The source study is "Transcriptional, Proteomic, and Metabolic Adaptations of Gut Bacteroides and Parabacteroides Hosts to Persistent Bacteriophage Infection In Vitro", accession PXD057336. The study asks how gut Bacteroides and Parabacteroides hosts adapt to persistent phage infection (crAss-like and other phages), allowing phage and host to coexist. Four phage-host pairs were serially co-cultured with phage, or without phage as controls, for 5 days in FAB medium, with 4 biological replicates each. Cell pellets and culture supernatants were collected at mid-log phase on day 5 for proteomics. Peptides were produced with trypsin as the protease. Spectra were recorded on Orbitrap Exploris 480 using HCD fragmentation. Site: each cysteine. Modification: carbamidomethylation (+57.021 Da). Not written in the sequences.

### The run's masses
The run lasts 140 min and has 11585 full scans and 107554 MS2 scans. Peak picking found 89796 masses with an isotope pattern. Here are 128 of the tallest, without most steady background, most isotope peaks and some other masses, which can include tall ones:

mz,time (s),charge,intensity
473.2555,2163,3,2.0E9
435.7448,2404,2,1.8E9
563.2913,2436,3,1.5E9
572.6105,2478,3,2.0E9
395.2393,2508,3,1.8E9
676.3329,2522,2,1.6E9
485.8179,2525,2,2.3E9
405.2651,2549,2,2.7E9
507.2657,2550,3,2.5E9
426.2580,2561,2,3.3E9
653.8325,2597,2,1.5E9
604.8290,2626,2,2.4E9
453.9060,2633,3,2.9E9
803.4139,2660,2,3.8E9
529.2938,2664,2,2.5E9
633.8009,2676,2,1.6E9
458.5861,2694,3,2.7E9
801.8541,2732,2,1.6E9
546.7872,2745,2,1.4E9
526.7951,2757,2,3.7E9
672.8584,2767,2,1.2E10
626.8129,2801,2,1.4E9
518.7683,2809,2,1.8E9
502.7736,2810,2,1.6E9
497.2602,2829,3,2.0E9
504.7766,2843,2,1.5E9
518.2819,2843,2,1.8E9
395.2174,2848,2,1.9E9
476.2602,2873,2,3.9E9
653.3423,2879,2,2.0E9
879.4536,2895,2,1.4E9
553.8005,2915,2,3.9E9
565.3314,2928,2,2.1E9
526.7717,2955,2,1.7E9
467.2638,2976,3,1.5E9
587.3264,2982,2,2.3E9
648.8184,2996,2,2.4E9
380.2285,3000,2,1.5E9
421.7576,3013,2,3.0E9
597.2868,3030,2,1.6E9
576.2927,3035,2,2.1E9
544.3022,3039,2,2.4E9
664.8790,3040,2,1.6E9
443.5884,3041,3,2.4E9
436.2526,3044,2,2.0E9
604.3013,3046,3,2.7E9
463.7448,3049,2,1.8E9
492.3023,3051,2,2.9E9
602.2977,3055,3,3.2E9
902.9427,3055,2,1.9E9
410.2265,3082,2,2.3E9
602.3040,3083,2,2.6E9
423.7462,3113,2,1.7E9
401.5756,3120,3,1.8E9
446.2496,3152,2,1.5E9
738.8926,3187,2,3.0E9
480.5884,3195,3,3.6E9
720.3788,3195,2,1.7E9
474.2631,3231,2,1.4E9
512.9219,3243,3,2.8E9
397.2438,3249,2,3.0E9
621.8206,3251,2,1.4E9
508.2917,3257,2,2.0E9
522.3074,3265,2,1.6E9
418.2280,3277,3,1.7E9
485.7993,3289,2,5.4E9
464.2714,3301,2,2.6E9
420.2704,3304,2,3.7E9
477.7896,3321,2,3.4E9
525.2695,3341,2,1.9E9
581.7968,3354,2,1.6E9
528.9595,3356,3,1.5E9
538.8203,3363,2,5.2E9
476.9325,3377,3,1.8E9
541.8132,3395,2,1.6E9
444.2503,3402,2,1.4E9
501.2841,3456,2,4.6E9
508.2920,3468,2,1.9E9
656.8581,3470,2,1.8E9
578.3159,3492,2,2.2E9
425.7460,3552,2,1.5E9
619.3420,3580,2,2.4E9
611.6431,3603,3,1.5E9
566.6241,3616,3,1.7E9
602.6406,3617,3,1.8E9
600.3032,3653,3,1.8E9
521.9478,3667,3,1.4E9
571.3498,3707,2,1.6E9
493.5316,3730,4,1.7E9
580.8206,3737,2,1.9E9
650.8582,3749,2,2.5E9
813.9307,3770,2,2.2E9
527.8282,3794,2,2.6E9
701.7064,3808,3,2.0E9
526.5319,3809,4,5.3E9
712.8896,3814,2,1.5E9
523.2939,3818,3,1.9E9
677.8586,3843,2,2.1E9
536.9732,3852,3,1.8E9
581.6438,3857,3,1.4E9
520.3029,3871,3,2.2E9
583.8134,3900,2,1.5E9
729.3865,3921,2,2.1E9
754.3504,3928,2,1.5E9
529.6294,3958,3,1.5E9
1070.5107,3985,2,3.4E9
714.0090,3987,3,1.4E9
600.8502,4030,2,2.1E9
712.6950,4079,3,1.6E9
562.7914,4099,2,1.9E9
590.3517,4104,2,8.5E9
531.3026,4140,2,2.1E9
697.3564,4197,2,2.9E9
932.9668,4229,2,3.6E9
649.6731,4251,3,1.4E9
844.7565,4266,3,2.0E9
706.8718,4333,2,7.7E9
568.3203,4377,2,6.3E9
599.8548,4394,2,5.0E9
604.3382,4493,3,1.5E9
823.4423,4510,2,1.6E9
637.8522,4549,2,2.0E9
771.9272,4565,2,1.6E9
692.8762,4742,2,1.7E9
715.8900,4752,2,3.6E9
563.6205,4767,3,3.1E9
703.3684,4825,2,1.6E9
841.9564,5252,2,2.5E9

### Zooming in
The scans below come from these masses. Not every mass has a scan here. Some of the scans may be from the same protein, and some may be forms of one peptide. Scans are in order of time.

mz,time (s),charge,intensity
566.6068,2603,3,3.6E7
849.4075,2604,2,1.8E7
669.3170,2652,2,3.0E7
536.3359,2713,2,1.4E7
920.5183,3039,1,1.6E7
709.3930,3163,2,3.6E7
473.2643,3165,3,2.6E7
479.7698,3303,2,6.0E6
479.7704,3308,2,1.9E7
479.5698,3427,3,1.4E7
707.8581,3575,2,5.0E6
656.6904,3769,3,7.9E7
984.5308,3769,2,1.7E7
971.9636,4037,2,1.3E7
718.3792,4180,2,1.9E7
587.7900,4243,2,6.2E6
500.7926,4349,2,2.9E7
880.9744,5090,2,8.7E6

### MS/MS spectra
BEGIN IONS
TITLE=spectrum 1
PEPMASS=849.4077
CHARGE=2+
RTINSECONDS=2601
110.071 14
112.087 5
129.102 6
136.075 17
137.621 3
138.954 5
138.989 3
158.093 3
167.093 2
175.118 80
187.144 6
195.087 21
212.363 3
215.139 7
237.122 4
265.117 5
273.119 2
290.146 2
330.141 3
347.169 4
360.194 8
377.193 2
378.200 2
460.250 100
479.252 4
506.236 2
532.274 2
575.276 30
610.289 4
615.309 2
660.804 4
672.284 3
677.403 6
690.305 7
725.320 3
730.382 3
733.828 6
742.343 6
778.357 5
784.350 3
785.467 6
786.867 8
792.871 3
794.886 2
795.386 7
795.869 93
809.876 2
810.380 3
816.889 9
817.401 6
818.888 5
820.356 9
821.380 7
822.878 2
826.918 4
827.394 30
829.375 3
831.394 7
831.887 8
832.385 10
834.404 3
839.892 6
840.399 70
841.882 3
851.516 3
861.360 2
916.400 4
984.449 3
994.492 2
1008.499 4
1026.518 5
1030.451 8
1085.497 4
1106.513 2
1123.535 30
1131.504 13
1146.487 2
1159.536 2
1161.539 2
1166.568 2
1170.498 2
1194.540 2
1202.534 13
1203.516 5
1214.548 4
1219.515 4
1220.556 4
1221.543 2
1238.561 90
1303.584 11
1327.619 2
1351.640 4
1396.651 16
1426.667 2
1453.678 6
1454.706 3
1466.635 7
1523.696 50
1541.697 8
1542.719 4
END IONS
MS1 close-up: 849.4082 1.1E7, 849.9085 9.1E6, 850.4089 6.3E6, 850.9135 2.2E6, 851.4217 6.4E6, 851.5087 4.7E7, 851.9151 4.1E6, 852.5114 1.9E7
Candidates, best first:
  LTYTATNSRDDLGDR (prob. 90%)
  ITYTATNSRDDLGDR (prob. 10%)
The sequence fits with Ile and with Leu.
Source protein: Tricorn protease homolog (BILFYP9_04460, A0A6N2X9N5, Bacteroides intestinalis)
Annotation for the leading candidate: 112.09 = imm. R-NH3, 136.08 = imm. Y, 158.09 = y1-NH3, 175.12 = y1, 187.14 = a2, 215.14 = b2, 237.12 = internal-TY-CO, 265.12 = internal-TY, 273.12 = y2-NH3, 290.15 = y2, 330.14 = y3-NH3, 347.17 = y3, 360.19 = b3-H2O, 378.20 = b3, 460.25 = y4, 479.25 = b4, 532.27 = b5-H2O, 575.28 = y5, 610.29 = y11++, 660.80 = y12++, 672.28 = y6-H2O, 690.31 = y6, 733.83 = y13-NH3++, 742.34 = y13++, 784.35 = y14-NH3++, 792.87 = y14++, 829.38 = y7-NH3, 834.40 = b8-H2O, 840.40 = precursor-H2O++, 916.40 = y8-NH3, 1008.50 = b9, 1030.45 = y9-NH3, 1106.51 = b10-NH3, 1123.54 = b10, 1131.50 = y10-NH3, 1202.53 = y11-NH3, 1220.56 = b11-H2O, 1221.54 = b11-NH3, 1238.56 = b11, 1303.58 = y12-NH3, 1351.64 = b12, 1466.64 = y13-NH3, 1523.70 = b14

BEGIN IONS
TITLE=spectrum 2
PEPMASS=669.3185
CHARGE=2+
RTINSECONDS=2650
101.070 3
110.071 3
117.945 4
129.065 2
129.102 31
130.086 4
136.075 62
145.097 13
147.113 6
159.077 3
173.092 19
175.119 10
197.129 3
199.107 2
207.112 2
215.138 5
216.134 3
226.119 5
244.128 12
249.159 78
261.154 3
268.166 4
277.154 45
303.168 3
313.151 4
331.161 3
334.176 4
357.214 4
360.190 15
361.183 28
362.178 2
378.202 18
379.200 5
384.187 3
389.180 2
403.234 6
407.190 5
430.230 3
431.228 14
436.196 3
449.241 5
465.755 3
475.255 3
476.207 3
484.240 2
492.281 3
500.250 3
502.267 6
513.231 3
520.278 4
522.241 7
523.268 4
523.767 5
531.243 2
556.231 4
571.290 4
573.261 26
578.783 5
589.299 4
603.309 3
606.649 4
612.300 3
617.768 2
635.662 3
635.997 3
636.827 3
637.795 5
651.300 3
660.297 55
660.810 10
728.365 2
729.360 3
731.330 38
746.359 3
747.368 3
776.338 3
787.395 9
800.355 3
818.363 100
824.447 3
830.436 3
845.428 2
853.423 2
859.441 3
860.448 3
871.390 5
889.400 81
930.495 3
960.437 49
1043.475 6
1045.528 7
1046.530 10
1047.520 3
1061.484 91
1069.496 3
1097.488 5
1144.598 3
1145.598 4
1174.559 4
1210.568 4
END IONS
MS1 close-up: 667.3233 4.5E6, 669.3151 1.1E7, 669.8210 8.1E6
Candidates, best first:
  YLTAASASPDGER (prob. 99%)
Source protein: Tricorn protease homolog (BILFYP9_04460, A0A6N2X9N5, Bacteroides intestinalis)
Annotation: 136.08 = imm. Y, 145.10 = internal-TA-CO, 159.08 = internal-AS, 173.09 = internal-TA, 175.12 = y1, 197.13 = internal-LT-H2O, 215.14 = internal-LT, 226.12 = internal-TAA-H2O, 244.13 = internal-TAA, 249.16 = a2, 277.15 = b2, 331.16 = internal-TAAS, 357.21 = internal-LTAA, 360.19 = b3-H2O, 361.18 = y3, 378.20 = b3, 431.23 = b4-H2O, 436.20 = y9-H2O++, 449.24 = b4, 476.21 = y4, 492.28 = a5, 502.27 = b5-H2O, 520.28 = b5, 522.24 = y11-H2O++, 531.24 = y11++, 556.23 = y5-NH3, 573.26 = y5, 578.78 = y12-H2O++, 589.30 = b6-H2O, 660.30 = y6, 660.81 = precursor-NH3++, 731.33 = y7, 747.37 = b8-H2O, 800.36 = y8-H2O, 818.36 = y8, 871.39 = y9-H2O, 889.40 = y9, 960.44 = y10, 1043.48 = y11-H2O, 1061.48 = y11, 1174.56 = y12

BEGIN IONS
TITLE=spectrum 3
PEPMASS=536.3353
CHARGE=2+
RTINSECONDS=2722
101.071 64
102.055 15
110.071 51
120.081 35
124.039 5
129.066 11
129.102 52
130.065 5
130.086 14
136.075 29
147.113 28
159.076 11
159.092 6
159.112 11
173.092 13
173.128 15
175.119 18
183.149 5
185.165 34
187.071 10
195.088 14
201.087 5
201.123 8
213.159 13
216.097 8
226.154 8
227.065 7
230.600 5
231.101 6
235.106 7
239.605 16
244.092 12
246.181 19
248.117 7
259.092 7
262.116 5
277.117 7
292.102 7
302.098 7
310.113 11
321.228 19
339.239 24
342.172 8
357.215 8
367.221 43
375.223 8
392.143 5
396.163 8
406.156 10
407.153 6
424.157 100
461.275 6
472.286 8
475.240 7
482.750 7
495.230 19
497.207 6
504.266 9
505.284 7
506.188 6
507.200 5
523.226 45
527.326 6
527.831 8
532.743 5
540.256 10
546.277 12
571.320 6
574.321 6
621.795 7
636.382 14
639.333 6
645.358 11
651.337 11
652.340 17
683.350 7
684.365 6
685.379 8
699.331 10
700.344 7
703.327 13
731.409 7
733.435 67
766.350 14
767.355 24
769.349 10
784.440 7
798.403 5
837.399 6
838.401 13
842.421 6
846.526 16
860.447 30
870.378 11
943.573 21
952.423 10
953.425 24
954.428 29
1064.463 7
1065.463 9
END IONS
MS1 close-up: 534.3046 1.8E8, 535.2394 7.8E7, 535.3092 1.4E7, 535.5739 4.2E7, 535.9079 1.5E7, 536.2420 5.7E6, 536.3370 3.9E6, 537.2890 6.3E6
Candidates, best first:
  KPLPPVPAPR (prob. 98%)
Source protein: Tricorn protease homolog (BILFYP9_04460, A0A6N2X9N5, Bacteroides intestinalis)
Annotation: 175.12 = y1, 226.15 = b2, 321.23 = b3-H2O, 339.24 = b3, 367.22 = y7++, 472.29 = y9++, 527.33 = precursor-H2O++, 527.83 = precursor-H2O++ isotope, 636.38 = y6, 733.44 = y7, 846.53 = y8, 943.57 = y9
Probably co-isolated: HGDNVQDADFEEVK (3+), giving 147.11 = y1, 195.09 = b2, 246.18 = y2, 310.11 = b3, 375.22 = y3, 424.16 = b4, 504.27 = y4, 523.23 = b5, 651.34 = y5, 837.40 = y7, 952.42 = y8

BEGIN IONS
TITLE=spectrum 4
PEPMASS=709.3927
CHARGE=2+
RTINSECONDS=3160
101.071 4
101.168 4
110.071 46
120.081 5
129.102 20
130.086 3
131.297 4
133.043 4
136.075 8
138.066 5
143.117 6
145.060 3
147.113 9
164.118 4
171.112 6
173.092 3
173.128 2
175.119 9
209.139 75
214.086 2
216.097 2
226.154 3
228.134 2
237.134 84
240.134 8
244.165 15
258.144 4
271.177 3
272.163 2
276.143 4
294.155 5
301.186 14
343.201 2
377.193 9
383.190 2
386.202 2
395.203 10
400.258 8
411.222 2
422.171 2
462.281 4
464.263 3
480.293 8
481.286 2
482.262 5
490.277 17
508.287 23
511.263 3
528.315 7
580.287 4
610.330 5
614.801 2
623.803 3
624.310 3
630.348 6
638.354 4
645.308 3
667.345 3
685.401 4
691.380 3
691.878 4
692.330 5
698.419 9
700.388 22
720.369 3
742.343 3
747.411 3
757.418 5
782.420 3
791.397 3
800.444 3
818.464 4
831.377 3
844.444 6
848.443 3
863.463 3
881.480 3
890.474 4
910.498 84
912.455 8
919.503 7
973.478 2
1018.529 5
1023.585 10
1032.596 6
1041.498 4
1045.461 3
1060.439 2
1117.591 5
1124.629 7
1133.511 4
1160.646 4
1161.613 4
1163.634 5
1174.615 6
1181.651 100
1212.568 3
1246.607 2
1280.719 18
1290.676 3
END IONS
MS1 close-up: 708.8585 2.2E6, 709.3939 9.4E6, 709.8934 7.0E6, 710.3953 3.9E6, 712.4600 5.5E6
Candidates, best first:
  HVGTIPDAVQVGPK (prob. 99%)
Source protein: Tricorn protease homolog (BILFYP9_04460, A0A6N2X9N5, Bacteroides intestinalis)
Annotation: 101.07 = imm. Q, 110.07 = imm. H, 129.10 = y1-H2O, 130.09 = y1-NH3, 143.12 = internal-AV-CO, 147.11 = y1, 171.11 = internal-AV, 209.14 = a2, 226.15 = y2-H2O, 228.13 = internal-VQ, 237.13 = b2, 240.13 = internal-VGT-H2O, 244.17 = y2, 258.14 = internal-VGT, 272.16 = internal-GTI, 276.14 = b3-H2O, 294.16 = b3, 301.19 = y3, 377.19 = b4-H2O, 383.19 = internal-PDAV, 395.20 = b4, 400.26 = y4, 480.29 = a5, 490.28 = b5-H2O, 508.29 = b5, 528.32 = y5, 698.42 = y7, 700.39 = precursor-H2O++, 720.37 = b7, 791.40 = b8, 890.47 = b9, 910.50 = y9, 1018.53 = b10, 1023.59 = y10, 1117.59 = b11, 1124.63 = y11, 1163.63 = y12-H2O, 1174.62 = b12, 1181.65 = y12, 1280.72 = y13

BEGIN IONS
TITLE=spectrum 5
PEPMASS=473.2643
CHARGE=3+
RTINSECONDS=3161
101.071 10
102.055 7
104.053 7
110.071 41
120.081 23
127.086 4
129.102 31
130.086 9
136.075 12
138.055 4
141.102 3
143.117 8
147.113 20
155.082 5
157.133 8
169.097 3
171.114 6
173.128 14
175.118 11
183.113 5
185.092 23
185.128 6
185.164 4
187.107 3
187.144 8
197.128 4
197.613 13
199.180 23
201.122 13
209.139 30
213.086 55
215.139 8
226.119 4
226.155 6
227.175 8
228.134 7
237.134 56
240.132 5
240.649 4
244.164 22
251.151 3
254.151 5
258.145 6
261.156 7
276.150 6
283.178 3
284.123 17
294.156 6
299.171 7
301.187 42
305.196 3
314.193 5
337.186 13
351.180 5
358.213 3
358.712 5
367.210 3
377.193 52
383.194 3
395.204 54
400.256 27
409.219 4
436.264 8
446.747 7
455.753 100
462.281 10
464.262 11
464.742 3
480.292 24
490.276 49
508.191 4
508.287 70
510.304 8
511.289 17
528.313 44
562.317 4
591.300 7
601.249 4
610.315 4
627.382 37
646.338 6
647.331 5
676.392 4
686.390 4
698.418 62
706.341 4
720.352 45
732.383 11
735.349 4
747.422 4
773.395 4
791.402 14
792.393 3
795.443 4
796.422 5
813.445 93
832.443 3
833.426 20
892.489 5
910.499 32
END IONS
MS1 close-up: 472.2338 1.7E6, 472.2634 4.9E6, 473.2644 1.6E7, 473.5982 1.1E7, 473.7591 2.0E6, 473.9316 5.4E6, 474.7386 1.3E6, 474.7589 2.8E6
The same neutral mass as scan 4, in a different charge state and at about the same time. Recurring here: that scan's b8, y1, y2, y3, y4, y5, y7 and y9.
Candidates, best first:
  HVGTIPDAVQVGPK (prob. 99%)
Source protein: Tricorn protease homolog (BILFYP9_04460, A0A6N2X9N5, Bacteroides intestinalis)
Annotation: 101.07 = imm. Q, 110.07 = imm. H, 127.09 = internal-GP-CO, 129.10 = y1-H2O, 130.09 = y1-NH3, 143.12 = internal-AV-CO, 147.11 = y1, 155.08 = internal-GP, 171.11 = internal-AV, 185.09 = internal-PD-CO, 187.14 = internal-TI-CO, 197.13 = internal-TI-H2O, 209.14 = a2, 213.09 = internal-PD, 215.14 = internal-TI, 226.16 = y2-H2O, 228.13 = internal-VQ, 237.13 = b2, 240.13 = internal-VGT-H2O, 244.16 = y2, 254.15 = internal-VGP, 258.15 = internal-VGT, 283.18 = y3-H2O, 284.12 = internal-PDA, 294.16 = b3, 299.17 = internal-AVQ, 301.19 = y3, 314.19 = y6++, 367.21 = a4, 377.19 = b4-H2O, 383.19 = internal-PDAV, 395.20 = b4, 400.26 = y4, 446.75 = y9-H2O++, 455.75 = y9++, 480.29 = a5, 490.28 = b5-H2O, 508.29 = b5, 511.29 = y5-NH3, 528.31 = y5, 610.32 = internal-PDAVQV, 627.38 = y6, 698.42 = y7, 773.40 = b8-H2O, 791.40 = b8, 796.42 = y8-NH3, 813.45 = y8, 892.49 = y9-H2O, 910.50 = y9

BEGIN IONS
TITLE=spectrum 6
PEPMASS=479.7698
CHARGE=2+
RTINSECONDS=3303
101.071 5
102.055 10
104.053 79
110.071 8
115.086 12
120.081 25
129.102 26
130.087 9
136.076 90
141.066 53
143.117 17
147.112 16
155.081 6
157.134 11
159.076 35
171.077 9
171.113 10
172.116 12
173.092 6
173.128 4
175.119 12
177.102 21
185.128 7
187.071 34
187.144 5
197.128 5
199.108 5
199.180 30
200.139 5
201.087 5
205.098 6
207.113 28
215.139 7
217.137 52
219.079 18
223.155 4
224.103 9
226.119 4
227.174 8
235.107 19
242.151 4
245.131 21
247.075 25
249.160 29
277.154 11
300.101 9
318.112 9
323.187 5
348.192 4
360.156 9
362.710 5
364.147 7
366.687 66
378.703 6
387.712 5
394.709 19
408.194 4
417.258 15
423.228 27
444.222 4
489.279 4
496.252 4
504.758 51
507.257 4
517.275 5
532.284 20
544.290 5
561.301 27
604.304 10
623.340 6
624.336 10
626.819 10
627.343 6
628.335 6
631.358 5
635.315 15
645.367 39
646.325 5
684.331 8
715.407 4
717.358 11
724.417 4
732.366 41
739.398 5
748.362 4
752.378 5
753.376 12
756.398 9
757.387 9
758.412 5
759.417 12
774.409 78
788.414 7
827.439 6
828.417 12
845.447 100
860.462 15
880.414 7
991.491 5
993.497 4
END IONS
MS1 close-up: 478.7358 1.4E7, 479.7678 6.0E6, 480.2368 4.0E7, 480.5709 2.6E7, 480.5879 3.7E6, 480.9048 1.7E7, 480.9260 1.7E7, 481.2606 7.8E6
Candidates, best first:
  ILPGASWSK (prob. 95%)
Source protein: Tricorn protease homolog (BILFYP9_04460, A0A6N2X9N5, Bacteroides intestinalis)
Annotation: 129.10 = y1-H2O, 130.09 = y1-NH3, 147.11 = y1, 199.18 = a2, 226.12 = internal-PGA, 227.17 = b2, 366.69 = y7++, 423.23 = y8++, 507.26 = y4, 635.32 = y6, 732.37 = y7, 827.44 = y8-H2O, 828.42 = y8-NH3, 845.45 = y8
Probably co-isolated: ADMLYAEIDRNK (3+), giving 187.07 = b2, 318.11 = b3, 417.26 = y3, 532.28 = y4, 645.37 = y5, 774.41 = y6

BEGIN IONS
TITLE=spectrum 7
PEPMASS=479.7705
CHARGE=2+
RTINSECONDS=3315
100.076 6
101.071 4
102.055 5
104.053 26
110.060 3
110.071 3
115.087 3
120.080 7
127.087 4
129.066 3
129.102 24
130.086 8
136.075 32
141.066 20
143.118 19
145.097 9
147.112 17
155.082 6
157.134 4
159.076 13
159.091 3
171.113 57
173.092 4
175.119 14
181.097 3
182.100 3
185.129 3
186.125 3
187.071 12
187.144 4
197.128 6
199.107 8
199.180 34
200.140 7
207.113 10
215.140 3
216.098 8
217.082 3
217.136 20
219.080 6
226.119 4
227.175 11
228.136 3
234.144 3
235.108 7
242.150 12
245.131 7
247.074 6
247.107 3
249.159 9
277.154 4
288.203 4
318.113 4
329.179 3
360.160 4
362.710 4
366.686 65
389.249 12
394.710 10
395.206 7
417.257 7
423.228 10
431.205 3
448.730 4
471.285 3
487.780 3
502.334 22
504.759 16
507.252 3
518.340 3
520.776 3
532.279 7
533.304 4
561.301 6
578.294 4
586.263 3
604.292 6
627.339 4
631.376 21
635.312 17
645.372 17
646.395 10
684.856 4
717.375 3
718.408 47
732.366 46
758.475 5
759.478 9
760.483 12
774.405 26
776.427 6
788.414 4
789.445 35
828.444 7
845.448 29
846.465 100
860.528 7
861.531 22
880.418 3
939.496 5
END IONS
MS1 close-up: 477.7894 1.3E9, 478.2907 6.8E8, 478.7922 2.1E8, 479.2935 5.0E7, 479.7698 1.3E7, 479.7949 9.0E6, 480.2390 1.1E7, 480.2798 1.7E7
Same precursor as scan 6 and at about the same time. Recurring here: scan 6's b2, y1, y4, y6, y7, y7++, y8 and y8++.
Candidates, best first:
  ILPGASWSK (prob. 99%)
Source protein: Tricorn protease homolog (BILFYP9_04460, A0A6N2X9N5, Bacteroides intestinalis)
Annotation: 129.10 = y1-H2O, 130.09 = y1-NH3, 147.11 = y1, 159.09 = imm. W, 199.18 = a2, 216.10 = internal-GAS, 226.12 = internal-PGA, 227.18 = b2, 234.14 = y2, 366.69 = y7++, 423.23 = y8++, 507.25 = y4, 578.29 = y5, 586.26 = internal-PGASWS, 635.31 = y6, 732.37 = y7, 845.45 = y8
Probably co-isolated: ADMLYAEIDRNK (3+), giving 187.07 = b2, 318.11 = b3, 417.26 = y3, 532.28 = y4, 774.41 = y6

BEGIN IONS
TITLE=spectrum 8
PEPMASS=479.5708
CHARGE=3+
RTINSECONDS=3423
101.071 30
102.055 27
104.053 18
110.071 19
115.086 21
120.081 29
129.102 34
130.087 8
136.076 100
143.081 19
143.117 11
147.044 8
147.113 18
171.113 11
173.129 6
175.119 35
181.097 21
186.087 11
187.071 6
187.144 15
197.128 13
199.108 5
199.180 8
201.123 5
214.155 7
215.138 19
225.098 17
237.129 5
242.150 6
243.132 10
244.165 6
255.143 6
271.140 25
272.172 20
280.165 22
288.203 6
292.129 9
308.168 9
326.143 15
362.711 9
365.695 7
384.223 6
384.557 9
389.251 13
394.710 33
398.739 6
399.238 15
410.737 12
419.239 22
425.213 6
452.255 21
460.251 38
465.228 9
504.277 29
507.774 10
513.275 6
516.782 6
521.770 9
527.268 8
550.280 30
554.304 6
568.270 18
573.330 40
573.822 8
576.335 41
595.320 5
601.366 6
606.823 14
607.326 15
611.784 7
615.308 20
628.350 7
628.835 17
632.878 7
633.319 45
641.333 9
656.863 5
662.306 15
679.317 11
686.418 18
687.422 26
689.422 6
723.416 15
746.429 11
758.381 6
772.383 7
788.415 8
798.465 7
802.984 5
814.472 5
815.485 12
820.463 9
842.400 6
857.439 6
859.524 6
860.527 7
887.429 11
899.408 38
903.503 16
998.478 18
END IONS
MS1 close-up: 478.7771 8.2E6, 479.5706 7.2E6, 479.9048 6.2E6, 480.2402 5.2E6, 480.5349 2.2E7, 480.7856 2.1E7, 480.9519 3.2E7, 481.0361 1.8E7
Candidates, best first:
  LTSHVGYEMFPR (prob. 99%)
Source protein: Tricorn protease homolog (BILFYP9_04460, A0A6N2X9N5, Bacteroides intestinalis)
Annotation: 102.06 = imm. E, 104.05 = imm. M, 110.07 = imm. H, 120.08 = imm. F, 136.08 = imm. Y, 175.12 = y1, 187.14 = a2, 197.13 = b2-H2O, 215.14 = b2, 255.14 = y2-NH3, 272.17 = y2, 326.14 = internal-TSH, 419.24 = y3, 425.21 = internal-TSHV, 550.28 = y4, 568.27 = y9++, 595.32 = b6, 611.78 = y10++, 662.31 = y11++, 679.32 = y5, 758.38 = b7, 887.43 = b8, 899.41 = y7, 998.48 = y8

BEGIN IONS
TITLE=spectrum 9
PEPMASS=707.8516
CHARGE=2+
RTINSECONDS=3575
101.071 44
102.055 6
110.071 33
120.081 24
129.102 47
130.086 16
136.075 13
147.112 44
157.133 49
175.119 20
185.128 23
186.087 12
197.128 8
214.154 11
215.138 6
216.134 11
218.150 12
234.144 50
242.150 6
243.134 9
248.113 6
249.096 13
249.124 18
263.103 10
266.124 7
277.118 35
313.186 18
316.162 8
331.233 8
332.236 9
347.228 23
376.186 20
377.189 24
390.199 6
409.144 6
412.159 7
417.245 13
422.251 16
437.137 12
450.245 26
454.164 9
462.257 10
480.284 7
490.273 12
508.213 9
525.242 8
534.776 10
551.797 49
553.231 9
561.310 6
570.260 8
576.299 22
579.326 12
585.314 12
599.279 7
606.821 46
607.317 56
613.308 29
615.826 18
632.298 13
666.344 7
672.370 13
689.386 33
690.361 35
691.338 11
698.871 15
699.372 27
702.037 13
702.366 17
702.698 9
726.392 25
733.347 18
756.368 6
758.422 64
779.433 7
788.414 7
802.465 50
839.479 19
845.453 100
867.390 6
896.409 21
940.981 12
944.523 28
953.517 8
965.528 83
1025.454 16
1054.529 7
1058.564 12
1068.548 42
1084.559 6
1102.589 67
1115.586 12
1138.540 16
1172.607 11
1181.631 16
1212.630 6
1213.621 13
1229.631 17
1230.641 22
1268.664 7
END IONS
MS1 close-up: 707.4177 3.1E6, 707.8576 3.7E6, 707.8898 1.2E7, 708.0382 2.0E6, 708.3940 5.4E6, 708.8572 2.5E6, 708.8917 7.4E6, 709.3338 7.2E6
Candidates, best first:
  ANGGGNVSPMILER (prob. 90%)
Source protein: Tricorn protease homolog (BILFYP9_04460, A0A6N2X9N5, Bacteroides intestinalis)
Annotation: 102.06 = imm. E, 175.12 = y1, 186.09 = b2, 417.25 = y3, 454.16 = b6-NH3, 553.23 = b7-NH3, 570.26 = b7, 758.42 = y6, 845.45 = y7, 944.52 = y8, 1058.56 = y9, 1115.59 = y10, 1172.61 = y11, 1229.63 = y12
Probably co-isolated: AIQHYLLNDLSK (2+), giving 147.11 = y1, 185.13 = b2, 234.14 = y2, 313.19 = b3, 347.23 = y3, 450.25 = b4, 462.26 = y4, 576.30 = y5, 613.31 = b5, 689.39 = y6, 726.39 = b6, 802.47 = y7, 839.48 = b7, 953.52 = b8, 965.53 = y8, 1068.55 = b9, 1102.59 = y9, 1181.63 = b10, 1230.64 = y10, 1268.66 = b11

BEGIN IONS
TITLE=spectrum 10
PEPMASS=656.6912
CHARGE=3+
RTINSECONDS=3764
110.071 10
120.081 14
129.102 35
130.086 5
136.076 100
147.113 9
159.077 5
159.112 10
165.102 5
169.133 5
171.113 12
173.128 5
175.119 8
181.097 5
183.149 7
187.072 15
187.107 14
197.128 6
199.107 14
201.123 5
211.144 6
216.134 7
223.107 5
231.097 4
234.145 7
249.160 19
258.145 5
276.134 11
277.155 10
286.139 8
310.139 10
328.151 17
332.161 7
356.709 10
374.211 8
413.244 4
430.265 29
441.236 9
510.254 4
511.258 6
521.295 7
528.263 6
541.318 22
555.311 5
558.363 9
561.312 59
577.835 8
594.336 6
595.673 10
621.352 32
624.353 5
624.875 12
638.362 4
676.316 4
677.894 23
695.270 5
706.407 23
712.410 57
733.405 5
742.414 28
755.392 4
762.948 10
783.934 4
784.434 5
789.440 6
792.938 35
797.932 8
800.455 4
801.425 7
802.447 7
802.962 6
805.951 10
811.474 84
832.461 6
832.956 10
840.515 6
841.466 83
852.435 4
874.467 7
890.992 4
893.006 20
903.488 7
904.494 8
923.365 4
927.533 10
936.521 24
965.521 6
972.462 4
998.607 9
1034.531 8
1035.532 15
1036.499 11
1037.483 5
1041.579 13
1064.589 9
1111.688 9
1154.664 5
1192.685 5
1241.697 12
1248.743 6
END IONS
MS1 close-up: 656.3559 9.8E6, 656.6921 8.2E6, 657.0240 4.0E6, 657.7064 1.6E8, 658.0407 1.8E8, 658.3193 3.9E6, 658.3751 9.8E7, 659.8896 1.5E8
Candidates, best first:
  ADVPTEISLNSKPQLAGAR as its M+1 isotope (prob. 99%)
Source protein: Tricorn protease homolog (BILFYP9_04460, A0A6N2X9N5, Bacteroides intestinalis)
Annotation: 159.08 = a2, 175.12 = y1, 187.07 = b2, 258.15 = a3, 286.14 = b3, 310.14 = internal-PTE-H2O, 328.15 = internal-PTE, 356.71 = y7++, 374.21 = y4, 441.24 = internal-PTEI, 521.30 = y10++, 528.26 = internal-PTEIS, 561.31 = y16+++, 577.84 = y11++, 594.34 = y17+++, 621.35 = y12++, 677.89 = y13++, 712.41 = y7, 733.41 = y14-H2O++, 742.41 = y14++, 783.93 = y15-H2O++, 784.43 = y15-H2O++ isotope, 792.94 = y15++, 832.46 = y16-H2O++, 832.96 = y16-H2O++ isotope, 841.47 = y16++, 890.99 = y17++, 927.53 = y9, 1041.58 = y10, 1154.66 = y11, 1241.70 = y12

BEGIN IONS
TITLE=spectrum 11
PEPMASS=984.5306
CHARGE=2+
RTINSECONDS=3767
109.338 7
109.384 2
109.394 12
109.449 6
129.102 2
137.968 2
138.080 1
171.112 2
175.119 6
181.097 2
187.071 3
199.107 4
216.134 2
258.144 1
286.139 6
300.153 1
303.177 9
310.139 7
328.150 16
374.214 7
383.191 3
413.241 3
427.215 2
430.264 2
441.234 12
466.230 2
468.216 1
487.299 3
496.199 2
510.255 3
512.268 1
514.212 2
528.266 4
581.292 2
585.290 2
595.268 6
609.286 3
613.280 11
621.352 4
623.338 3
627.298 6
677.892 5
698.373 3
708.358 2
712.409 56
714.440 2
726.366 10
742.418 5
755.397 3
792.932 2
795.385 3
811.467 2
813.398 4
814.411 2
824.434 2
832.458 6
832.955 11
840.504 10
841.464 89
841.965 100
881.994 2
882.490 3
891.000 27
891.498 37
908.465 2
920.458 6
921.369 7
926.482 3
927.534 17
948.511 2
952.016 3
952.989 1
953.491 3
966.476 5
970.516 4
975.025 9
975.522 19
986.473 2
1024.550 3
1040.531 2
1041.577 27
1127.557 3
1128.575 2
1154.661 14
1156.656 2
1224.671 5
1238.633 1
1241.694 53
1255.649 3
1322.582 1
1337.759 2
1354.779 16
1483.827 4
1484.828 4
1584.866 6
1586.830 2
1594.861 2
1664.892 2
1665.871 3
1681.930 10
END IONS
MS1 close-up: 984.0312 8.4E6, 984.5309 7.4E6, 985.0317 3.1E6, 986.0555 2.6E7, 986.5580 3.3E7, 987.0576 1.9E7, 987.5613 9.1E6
Candidates, best first:
  ADVPTEISLNSKPQLAGAR as its M+1 isotope (prob. 99%)
Source protein: Tricorn protease homolog (BILFYP9_04460, A0A6N2X9N5, Bacteroides intestinalis)
Annotation: 171.11 = internal-PT-CO, 175.12 = y1, 181.10 = internal-PT-H2O, 187.07 = b2, 199.11 = internal-PT, 216.13 = internal-SK, 258.14 = a3, 286.14 = b3, 303.18 = y3, 310.14 = internal-PTE-H2O, 328.15 = internal-PTE, 374.21 = y4, 383.19 = b4, 427.22 = internal-VPTE, 441.23 = internal-PTEI, 466.23 = b5-H2O, 487.30 = y5, 528.27 = internal-PTEIS, 585.29 = a6, 595.27 = b6-H2O, 613.28 = b6, 621.35 = y12++, 677.89 = y13++, 698.37 = a7, 708.36 = b7-H2O, 712.41 = y7, 726.37 = b7, 742.42 = y14++, 792.93 = y15++, 795.39 = b8-H2O, 813.40 = b8, 824.43 = b16-NH3++, 832.46 = y16-H2O++, 832.96 = y16-H2O++ isotope, 840.50 = y8, 841.46 = y16++, 841.97 = y16++ isotope, 881.99 = y17-H2O++, 882.49 = y17-NH3++, 891.00 = y17++, 891.50 = y17++ isotope, 908.47 = b9-H2O, 926.48 = b9, 927.53 = y9, 948.51 = y18++, 975.03 = precursor-H2O++, 975.52 = precursor-NH3++, 1024.55 = y10-NH3, 1040.53 = b10, 1041.58 = y10, 1127.56 = b11, 1154.66 = y11, 1224.67 = y12-NH3, 1238.63 = b12-NH3, 1241.69 = y12, 1255.65 = b12, 1337.76 = y13-NH3, 1354.78 = y13, 1483.83 = y14, 1484.83 = y14 isotope, 1584.87 = y15, 1664.89 = b16, 1681.93 = y16

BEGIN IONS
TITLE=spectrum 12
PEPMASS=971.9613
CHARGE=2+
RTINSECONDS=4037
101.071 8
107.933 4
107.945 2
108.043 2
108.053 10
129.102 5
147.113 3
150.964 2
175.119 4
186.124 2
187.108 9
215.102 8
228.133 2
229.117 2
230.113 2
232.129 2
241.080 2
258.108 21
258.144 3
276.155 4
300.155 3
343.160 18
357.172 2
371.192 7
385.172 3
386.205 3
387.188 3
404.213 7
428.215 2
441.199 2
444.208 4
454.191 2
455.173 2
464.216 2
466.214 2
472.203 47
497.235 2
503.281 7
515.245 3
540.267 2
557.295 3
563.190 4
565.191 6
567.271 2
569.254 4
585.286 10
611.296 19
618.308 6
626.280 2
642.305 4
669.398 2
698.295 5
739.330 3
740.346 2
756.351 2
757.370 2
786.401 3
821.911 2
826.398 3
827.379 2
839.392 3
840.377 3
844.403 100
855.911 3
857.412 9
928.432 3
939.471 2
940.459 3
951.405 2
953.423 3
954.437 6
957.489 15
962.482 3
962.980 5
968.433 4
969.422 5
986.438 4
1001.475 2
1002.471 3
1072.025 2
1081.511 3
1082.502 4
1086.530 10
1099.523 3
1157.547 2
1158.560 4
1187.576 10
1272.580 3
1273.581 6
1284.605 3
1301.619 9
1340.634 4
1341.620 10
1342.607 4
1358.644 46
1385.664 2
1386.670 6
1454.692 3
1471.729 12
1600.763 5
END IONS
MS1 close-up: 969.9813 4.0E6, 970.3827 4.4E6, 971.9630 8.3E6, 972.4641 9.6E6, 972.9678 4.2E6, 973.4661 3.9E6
Candidates, best first:
  DVQEIGNTEIPEDVQEK (prob. 99%)
Source protein: L-fucose isomerase (fucI, A0AAQ0RR47, Bacteroides intestinalis)
Annotation: 101.07 = imm. Q, 129.10 = y1-H2O, 147.11 = y1, 187.11 = a2, 215.10 = b2, 228.13 = internal-VQ, 230.11 = internal-QE-CO, 258.11 = internal-QE, 258.14 = y2-H2O, 276.16 = y2, 343.16 = b3, 386.21 = y3-H2O, 387.19 = y3-NH3, 404.21 = y3, 441.20 = internal-PEDV, 444.21 = a4, 454.19 = b4-H2O, 455.17 = b4-NH3, 472.20 = b4, 503.28 = y4, 557.30 = a5, 567.27 = b5-H2O, 569.25 = internal-PEDVQ, 585.29 = b5, 618.31 = y5, 642.31 = b6, 698.30 = internal-PEDVQE, 739.33 = b7-NH3, 756.35 = b7, 826.40 = y7-H2O, 827.38 = y7-NH3, 839.39 = b8-H2O, 840.38 = b8-NH3, 844.40 = y7, 855.91 = y15-H2O++, 939.47 = y8-H2O, 940.46 = y8-NH3, 957.49 = y8, 968.43 = b9-H2O, 969.42 = b9-NH3, 986.44 = b9, 1081.51 = b10-H2O, 1082.50 = b10-NH3, 1086.53 = y9, 1099.52 = b10, 1187.58 = y10, 1301.62 = y11, 1340.63 = y12-H2O, 1341.62 = y12-NH3, 1358.64 = y12, 1454.69 = y13-NH3, 1471.73 = y13, 1600.76 = y14
Probably co-isolated: DLAAGKIDGVYVNSEYAR (2+), giving 175.12 = y1, 229.12 = b2, 300.16 = b3, 371.19 = b4, 428.22 = b5, 1272.58 = y11, 1385.66 = y12

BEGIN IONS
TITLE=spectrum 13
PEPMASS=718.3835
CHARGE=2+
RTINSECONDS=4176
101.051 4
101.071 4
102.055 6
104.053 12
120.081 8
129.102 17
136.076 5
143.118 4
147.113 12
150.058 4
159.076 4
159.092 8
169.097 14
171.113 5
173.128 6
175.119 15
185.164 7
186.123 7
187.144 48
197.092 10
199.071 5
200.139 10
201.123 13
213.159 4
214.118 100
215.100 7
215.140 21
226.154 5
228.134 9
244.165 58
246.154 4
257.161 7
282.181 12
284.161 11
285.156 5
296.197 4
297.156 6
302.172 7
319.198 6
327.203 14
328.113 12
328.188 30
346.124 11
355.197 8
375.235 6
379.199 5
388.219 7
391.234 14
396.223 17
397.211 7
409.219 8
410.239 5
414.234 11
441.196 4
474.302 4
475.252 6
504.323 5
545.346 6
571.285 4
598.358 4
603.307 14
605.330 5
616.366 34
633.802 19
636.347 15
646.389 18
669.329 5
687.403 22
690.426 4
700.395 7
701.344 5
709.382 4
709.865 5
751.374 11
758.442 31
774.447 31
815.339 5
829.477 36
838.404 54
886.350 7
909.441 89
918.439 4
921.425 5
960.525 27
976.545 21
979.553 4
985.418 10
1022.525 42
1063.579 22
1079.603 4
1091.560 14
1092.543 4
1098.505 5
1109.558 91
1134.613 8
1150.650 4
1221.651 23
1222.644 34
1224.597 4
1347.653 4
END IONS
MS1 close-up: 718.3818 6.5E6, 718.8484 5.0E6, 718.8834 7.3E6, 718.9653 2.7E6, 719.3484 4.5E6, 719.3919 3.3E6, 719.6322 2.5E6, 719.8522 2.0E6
Candidates, best first:
  VNISLASDNIYAR (prob. 99%)
Source protein: Tricorn protease homolog (BILFYP9_04460, A0A6N2X9N5, Bacteroides intestinalis)
Annotation: 136.08 = imm. Y, 159.08 = internal-AS, 173.13 = internal-IS-CO, 175.12 = y1, 186.12 = a2, 197.09 = b2-NH3, 200.14 = internal-NI-CO, 201.12 = internal-IS, 214.12 = b2, 228.13 = internal-NI, 246.15 = y2, 327.20 = b3, 396.22 = b4-H2O, 397.21 = b4-NH3, 409.22 = y3, 414.23 = b4, 598.36 = b6, 603.31 = y11-NH3++, 636.35 = y5, 709.87 = precursor-NH3++, 751.37 = y6, 838.40 = y7, 909.44 = y8, 1022.53 = y9, 1109.56 = y10, 1222.64 = y11
Probably co-isolated: TLSASFAAAPSITAK (2+), giving 147.11 = y1, 215.14 = b2, 302.17 = b3, 319.20 = y3, 616.37 = y6, 687.40 = y7, 758.44 = y8, 829.48 = y9, 976.55 = y10, 1063.58 = y11, 1134.61 = y12, 1221.65 = y13

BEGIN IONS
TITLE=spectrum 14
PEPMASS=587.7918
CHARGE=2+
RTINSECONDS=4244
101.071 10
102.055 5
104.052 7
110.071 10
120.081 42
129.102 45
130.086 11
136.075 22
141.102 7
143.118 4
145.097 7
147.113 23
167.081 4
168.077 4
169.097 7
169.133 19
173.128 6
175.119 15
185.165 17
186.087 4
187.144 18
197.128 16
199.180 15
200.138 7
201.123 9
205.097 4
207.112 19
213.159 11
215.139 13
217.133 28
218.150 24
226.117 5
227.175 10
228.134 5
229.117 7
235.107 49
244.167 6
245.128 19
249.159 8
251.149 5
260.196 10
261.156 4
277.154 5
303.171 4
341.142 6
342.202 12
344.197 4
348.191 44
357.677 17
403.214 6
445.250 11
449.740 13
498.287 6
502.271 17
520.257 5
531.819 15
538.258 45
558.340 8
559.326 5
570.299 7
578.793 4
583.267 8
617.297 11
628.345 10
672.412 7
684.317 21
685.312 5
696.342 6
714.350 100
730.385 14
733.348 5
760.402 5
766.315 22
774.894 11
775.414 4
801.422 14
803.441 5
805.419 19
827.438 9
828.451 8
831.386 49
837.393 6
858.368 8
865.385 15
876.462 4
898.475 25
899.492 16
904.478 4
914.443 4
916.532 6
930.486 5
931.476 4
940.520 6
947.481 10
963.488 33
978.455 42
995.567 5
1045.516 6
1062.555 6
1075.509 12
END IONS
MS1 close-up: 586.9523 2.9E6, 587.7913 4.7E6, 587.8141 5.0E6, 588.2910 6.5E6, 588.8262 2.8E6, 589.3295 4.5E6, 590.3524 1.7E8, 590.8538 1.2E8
Candidates, best first:
  VPFFTSYDAK (prob. 99%)
Source protein: Tricorn protease homolog (BILFYP9_04460, A0A6N2X9N5, Bacteroides intestinalis)
Annotation: 120.08 = imm. F, 129.10 = y1-H2O, 130.09 = y1-NH3, 136.08 = imm. Y, 147.11 = y1, 169.13 = a2, 197.13 = b2, 200.14 = y2-H2O, 201.12 = y2-NH3, 218.15 = y2, 344.20 = b3, 538.26 = y9++, 583.27 = y5, 684.32 = y6, 831.39 = y7, 978.46 = y8, 1075.51 = y9
Probably co-isolated: HLGPDMDVPAGDIGVGGR (3+), giving 175.12 = y1, 251.15 = b2, 445.25 = y5, 730.39 = y8, 766.32 = b7, 801.42 = y9, 865.39 = b8, 898.48 = y10

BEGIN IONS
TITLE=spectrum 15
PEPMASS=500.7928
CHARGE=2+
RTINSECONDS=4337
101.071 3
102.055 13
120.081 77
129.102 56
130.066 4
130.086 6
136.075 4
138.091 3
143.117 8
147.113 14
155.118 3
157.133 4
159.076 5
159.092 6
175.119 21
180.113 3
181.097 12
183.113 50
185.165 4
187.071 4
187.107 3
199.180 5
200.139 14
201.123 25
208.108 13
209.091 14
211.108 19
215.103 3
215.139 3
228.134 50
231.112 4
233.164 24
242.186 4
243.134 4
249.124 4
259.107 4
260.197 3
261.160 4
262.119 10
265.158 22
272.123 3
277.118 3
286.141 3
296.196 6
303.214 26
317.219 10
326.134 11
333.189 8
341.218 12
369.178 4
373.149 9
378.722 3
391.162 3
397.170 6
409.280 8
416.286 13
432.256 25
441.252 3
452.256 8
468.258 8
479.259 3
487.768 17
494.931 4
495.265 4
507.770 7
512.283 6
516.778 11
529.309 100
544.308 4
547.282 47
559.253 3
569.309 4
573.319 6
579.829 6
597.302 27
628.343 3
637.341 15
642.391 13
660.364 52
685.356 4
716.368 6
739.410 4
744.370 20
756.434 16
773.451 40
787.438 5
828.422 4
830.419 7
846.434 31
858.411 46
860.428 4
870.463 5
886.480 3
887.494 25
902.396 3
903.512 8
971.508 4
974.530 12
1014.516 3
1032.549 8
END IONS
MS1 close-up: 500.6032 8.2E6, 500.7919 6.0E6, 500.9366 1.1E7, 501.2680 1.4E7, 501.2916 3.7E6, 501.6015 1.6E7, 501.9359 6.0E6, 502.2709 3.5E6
Candidates, best first:
  INLLDVASR (prob. 99%)
Source protein: Tricorn protease homolog (BILFYP9_04460, A0A6N2X9N5, Bacteroides intestinalis)
Annotation: 175.12 = y1, 200.14 = a2, 211.11 = b2-NH3, 228.13 = b2, 286.14 = internal-DVA, 333.19 = y3, 341.22 = b3, 432.26 = y4, 547.28 = y5, 660.36 = y6, 773.45 = y7, 870.46 = y8-NH3, 887.49 = y8
Probably co-isolated: EVDAIKWEDVGLK (3+), giving 147.11 = y1, 260.20 = y2, 317.22 = y3, 416.29 = y4, 846.43 = y7, 974.53 = y8

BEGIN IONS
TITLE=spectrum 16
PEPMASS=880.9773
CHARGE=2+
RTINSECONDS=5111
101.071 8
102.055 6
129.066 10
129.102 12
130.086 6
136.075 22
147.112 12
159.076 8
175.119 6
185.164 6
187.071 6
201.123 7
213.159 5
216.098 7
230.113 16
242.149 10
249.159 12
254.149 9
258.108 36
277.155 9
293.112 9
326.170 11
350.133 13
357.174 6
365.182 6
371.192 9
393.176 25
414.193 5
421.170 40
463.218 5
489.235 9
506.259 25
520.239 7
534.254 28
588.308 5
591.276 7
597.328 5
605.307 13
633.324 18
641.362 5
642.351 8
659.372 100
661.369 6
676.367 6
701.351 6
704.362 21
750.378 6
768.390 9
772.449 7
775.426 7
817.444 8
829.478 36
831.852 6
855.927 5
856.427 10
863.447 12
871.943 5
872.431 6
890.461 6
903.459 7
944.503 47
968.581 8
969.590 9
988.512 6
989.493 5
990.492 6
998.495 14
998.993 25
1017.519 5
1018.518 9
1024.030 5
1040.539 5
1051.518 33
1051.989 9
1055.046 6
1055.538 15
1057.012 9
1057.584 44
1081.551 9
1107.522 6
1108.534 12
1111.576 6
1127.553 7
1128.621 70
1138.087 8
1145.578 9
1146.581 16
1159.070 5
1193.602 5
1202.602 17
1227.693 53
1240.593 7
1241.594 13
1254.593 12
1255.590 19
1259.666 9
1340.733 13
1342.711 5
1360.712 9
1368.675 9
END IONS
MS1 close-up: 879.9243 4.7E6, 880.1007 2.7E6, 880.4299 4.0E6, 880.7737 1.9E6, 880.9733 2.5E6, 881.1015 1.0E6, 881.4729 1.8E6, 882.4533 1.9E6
Candidates, best first:
  AGEYIVAIDGIPTNTVK (prob. 99%)
Source protein: Tricorn protease homolog (BILFYP9_04460, A0A6N2X9N5, Bacteroides intestinalis)
Annotation: 101.07 = a2, 102.06 = imm. E, 129.07 = b2, 129.10 = y1-H2O, 130.09 = y1-NH3, 136.08 = imm. Y, 147.11 = y1, 159.08 = internal-GE-CO, 185.16 = internal-IV-CO, 187.07 = internal-GE, 201.12 = internal-TV, 213.16 = internal-IV, 216.10 = internal-TN, 230.11 = a3, 249.16 = internal-YI-CO, 258.11 = b3, 277.16 = internal-YI, 293.11 = internal-EY, 350.13 = internal-GEY, 357.17 = internal-AIDG, 393.18 = a4, 421.17 = b4, 463.22 = internal-GEYI, 506.26 = a5, 534.25 = b5, 633.32 = b6, 641.36 = y6-H2O, 642.35 = y6-NH3, 659.37 = y6, 676.37 = a7, 704.36 = b7, 772.45 = y7, 817.44 = b8, 829.48 = y8, 944.50 = y9, 989.49 = b10, 990.49 = b10 isotope, 1057.58 = y10, 1128.62 = y11, 1227.69 = y12

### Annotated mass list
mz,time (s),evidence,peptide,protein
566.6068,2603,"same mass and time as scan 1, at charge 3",LTYTATNSRDDLGDR,Tricorn protease homolog (A0A6N2X9N5)
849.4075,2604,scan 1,LTYTATNSRDDLGDR,Tricorn protease homolog (A0A6N2X9N5)
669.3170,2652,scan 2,YLTAASASPDGER,Tricorn protease homolog (A0A6N2X9N5)
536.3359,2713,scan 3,KPLPPVPAPR,Tricorn protease homolog (A0A6N2X9N5)
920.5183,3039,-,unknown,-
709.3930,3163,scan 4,HVGTIPDAVQVGPK,Tricorn protease homolog (A0A6N2X9N5)
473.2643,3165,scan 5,HVGTIPDAVQVGPK,Tricorn protease homolog (A0A6N2X9N5)
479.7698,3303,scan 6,ILPGASWSK,Tricorn protease homolog (A0A6N2X9N5)
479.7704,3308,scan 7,ILPGASWSK,Tricorn protease homolog (A0A6N2X9N5)
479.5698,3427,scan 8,LTSHVGYEMFPR,Tricorn protease homolog (A0A6N2X9N5)
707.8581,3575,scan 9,ANGGGNVSPMILER,Tricorn protease homolog (A0A6N2X9N5)
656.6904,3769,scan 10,ADVPTEISLNSKPQLAGAR as its M+1 isotope,Tricorn protease homolog (A0A6N2X9N5)
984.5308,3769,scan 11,ADVPTEISLNSKPQLAGAR as its M+1 isotope,Tricorn protease homolog (A0A6N2X9N5)
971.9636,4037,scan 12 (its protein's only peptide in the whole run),DVQEIGNTEIPEDVQEK,fucI (rests on one peptide)
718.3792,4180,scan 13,VNISLASDNIYAR,Tricorn protease homolog (A0A6N2X9N5)
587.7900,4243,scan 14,VPFFTSYDAK,Tricorn protease homolog (A0A6N2X9N5)
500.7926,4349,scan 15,INLLDVASR,Tricorn protease homolog (A0A6N2X9N5)
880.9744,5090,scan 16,AGEYIVAIDGIPTNTVK,Tricorn protease homolog (A0A6N2X9N5)

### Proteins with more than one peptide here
- Scans 1, 2, 3, 4, 5, 6, 7, 8, 9, 10, 11, 13, 14, 15 and 16: 12 peptides of Tricorn protease homolog (BILFYP9_04460, A0A6N2X9N5, Bacteroides intestinalis). These scans cover residues 59-70, 103-117, 295-307, 316-328, 424-432, 782-790, 805-821, 831-849, 918-931, 947-960, 1013-1022 and 1069-1078 of its 1082 residues.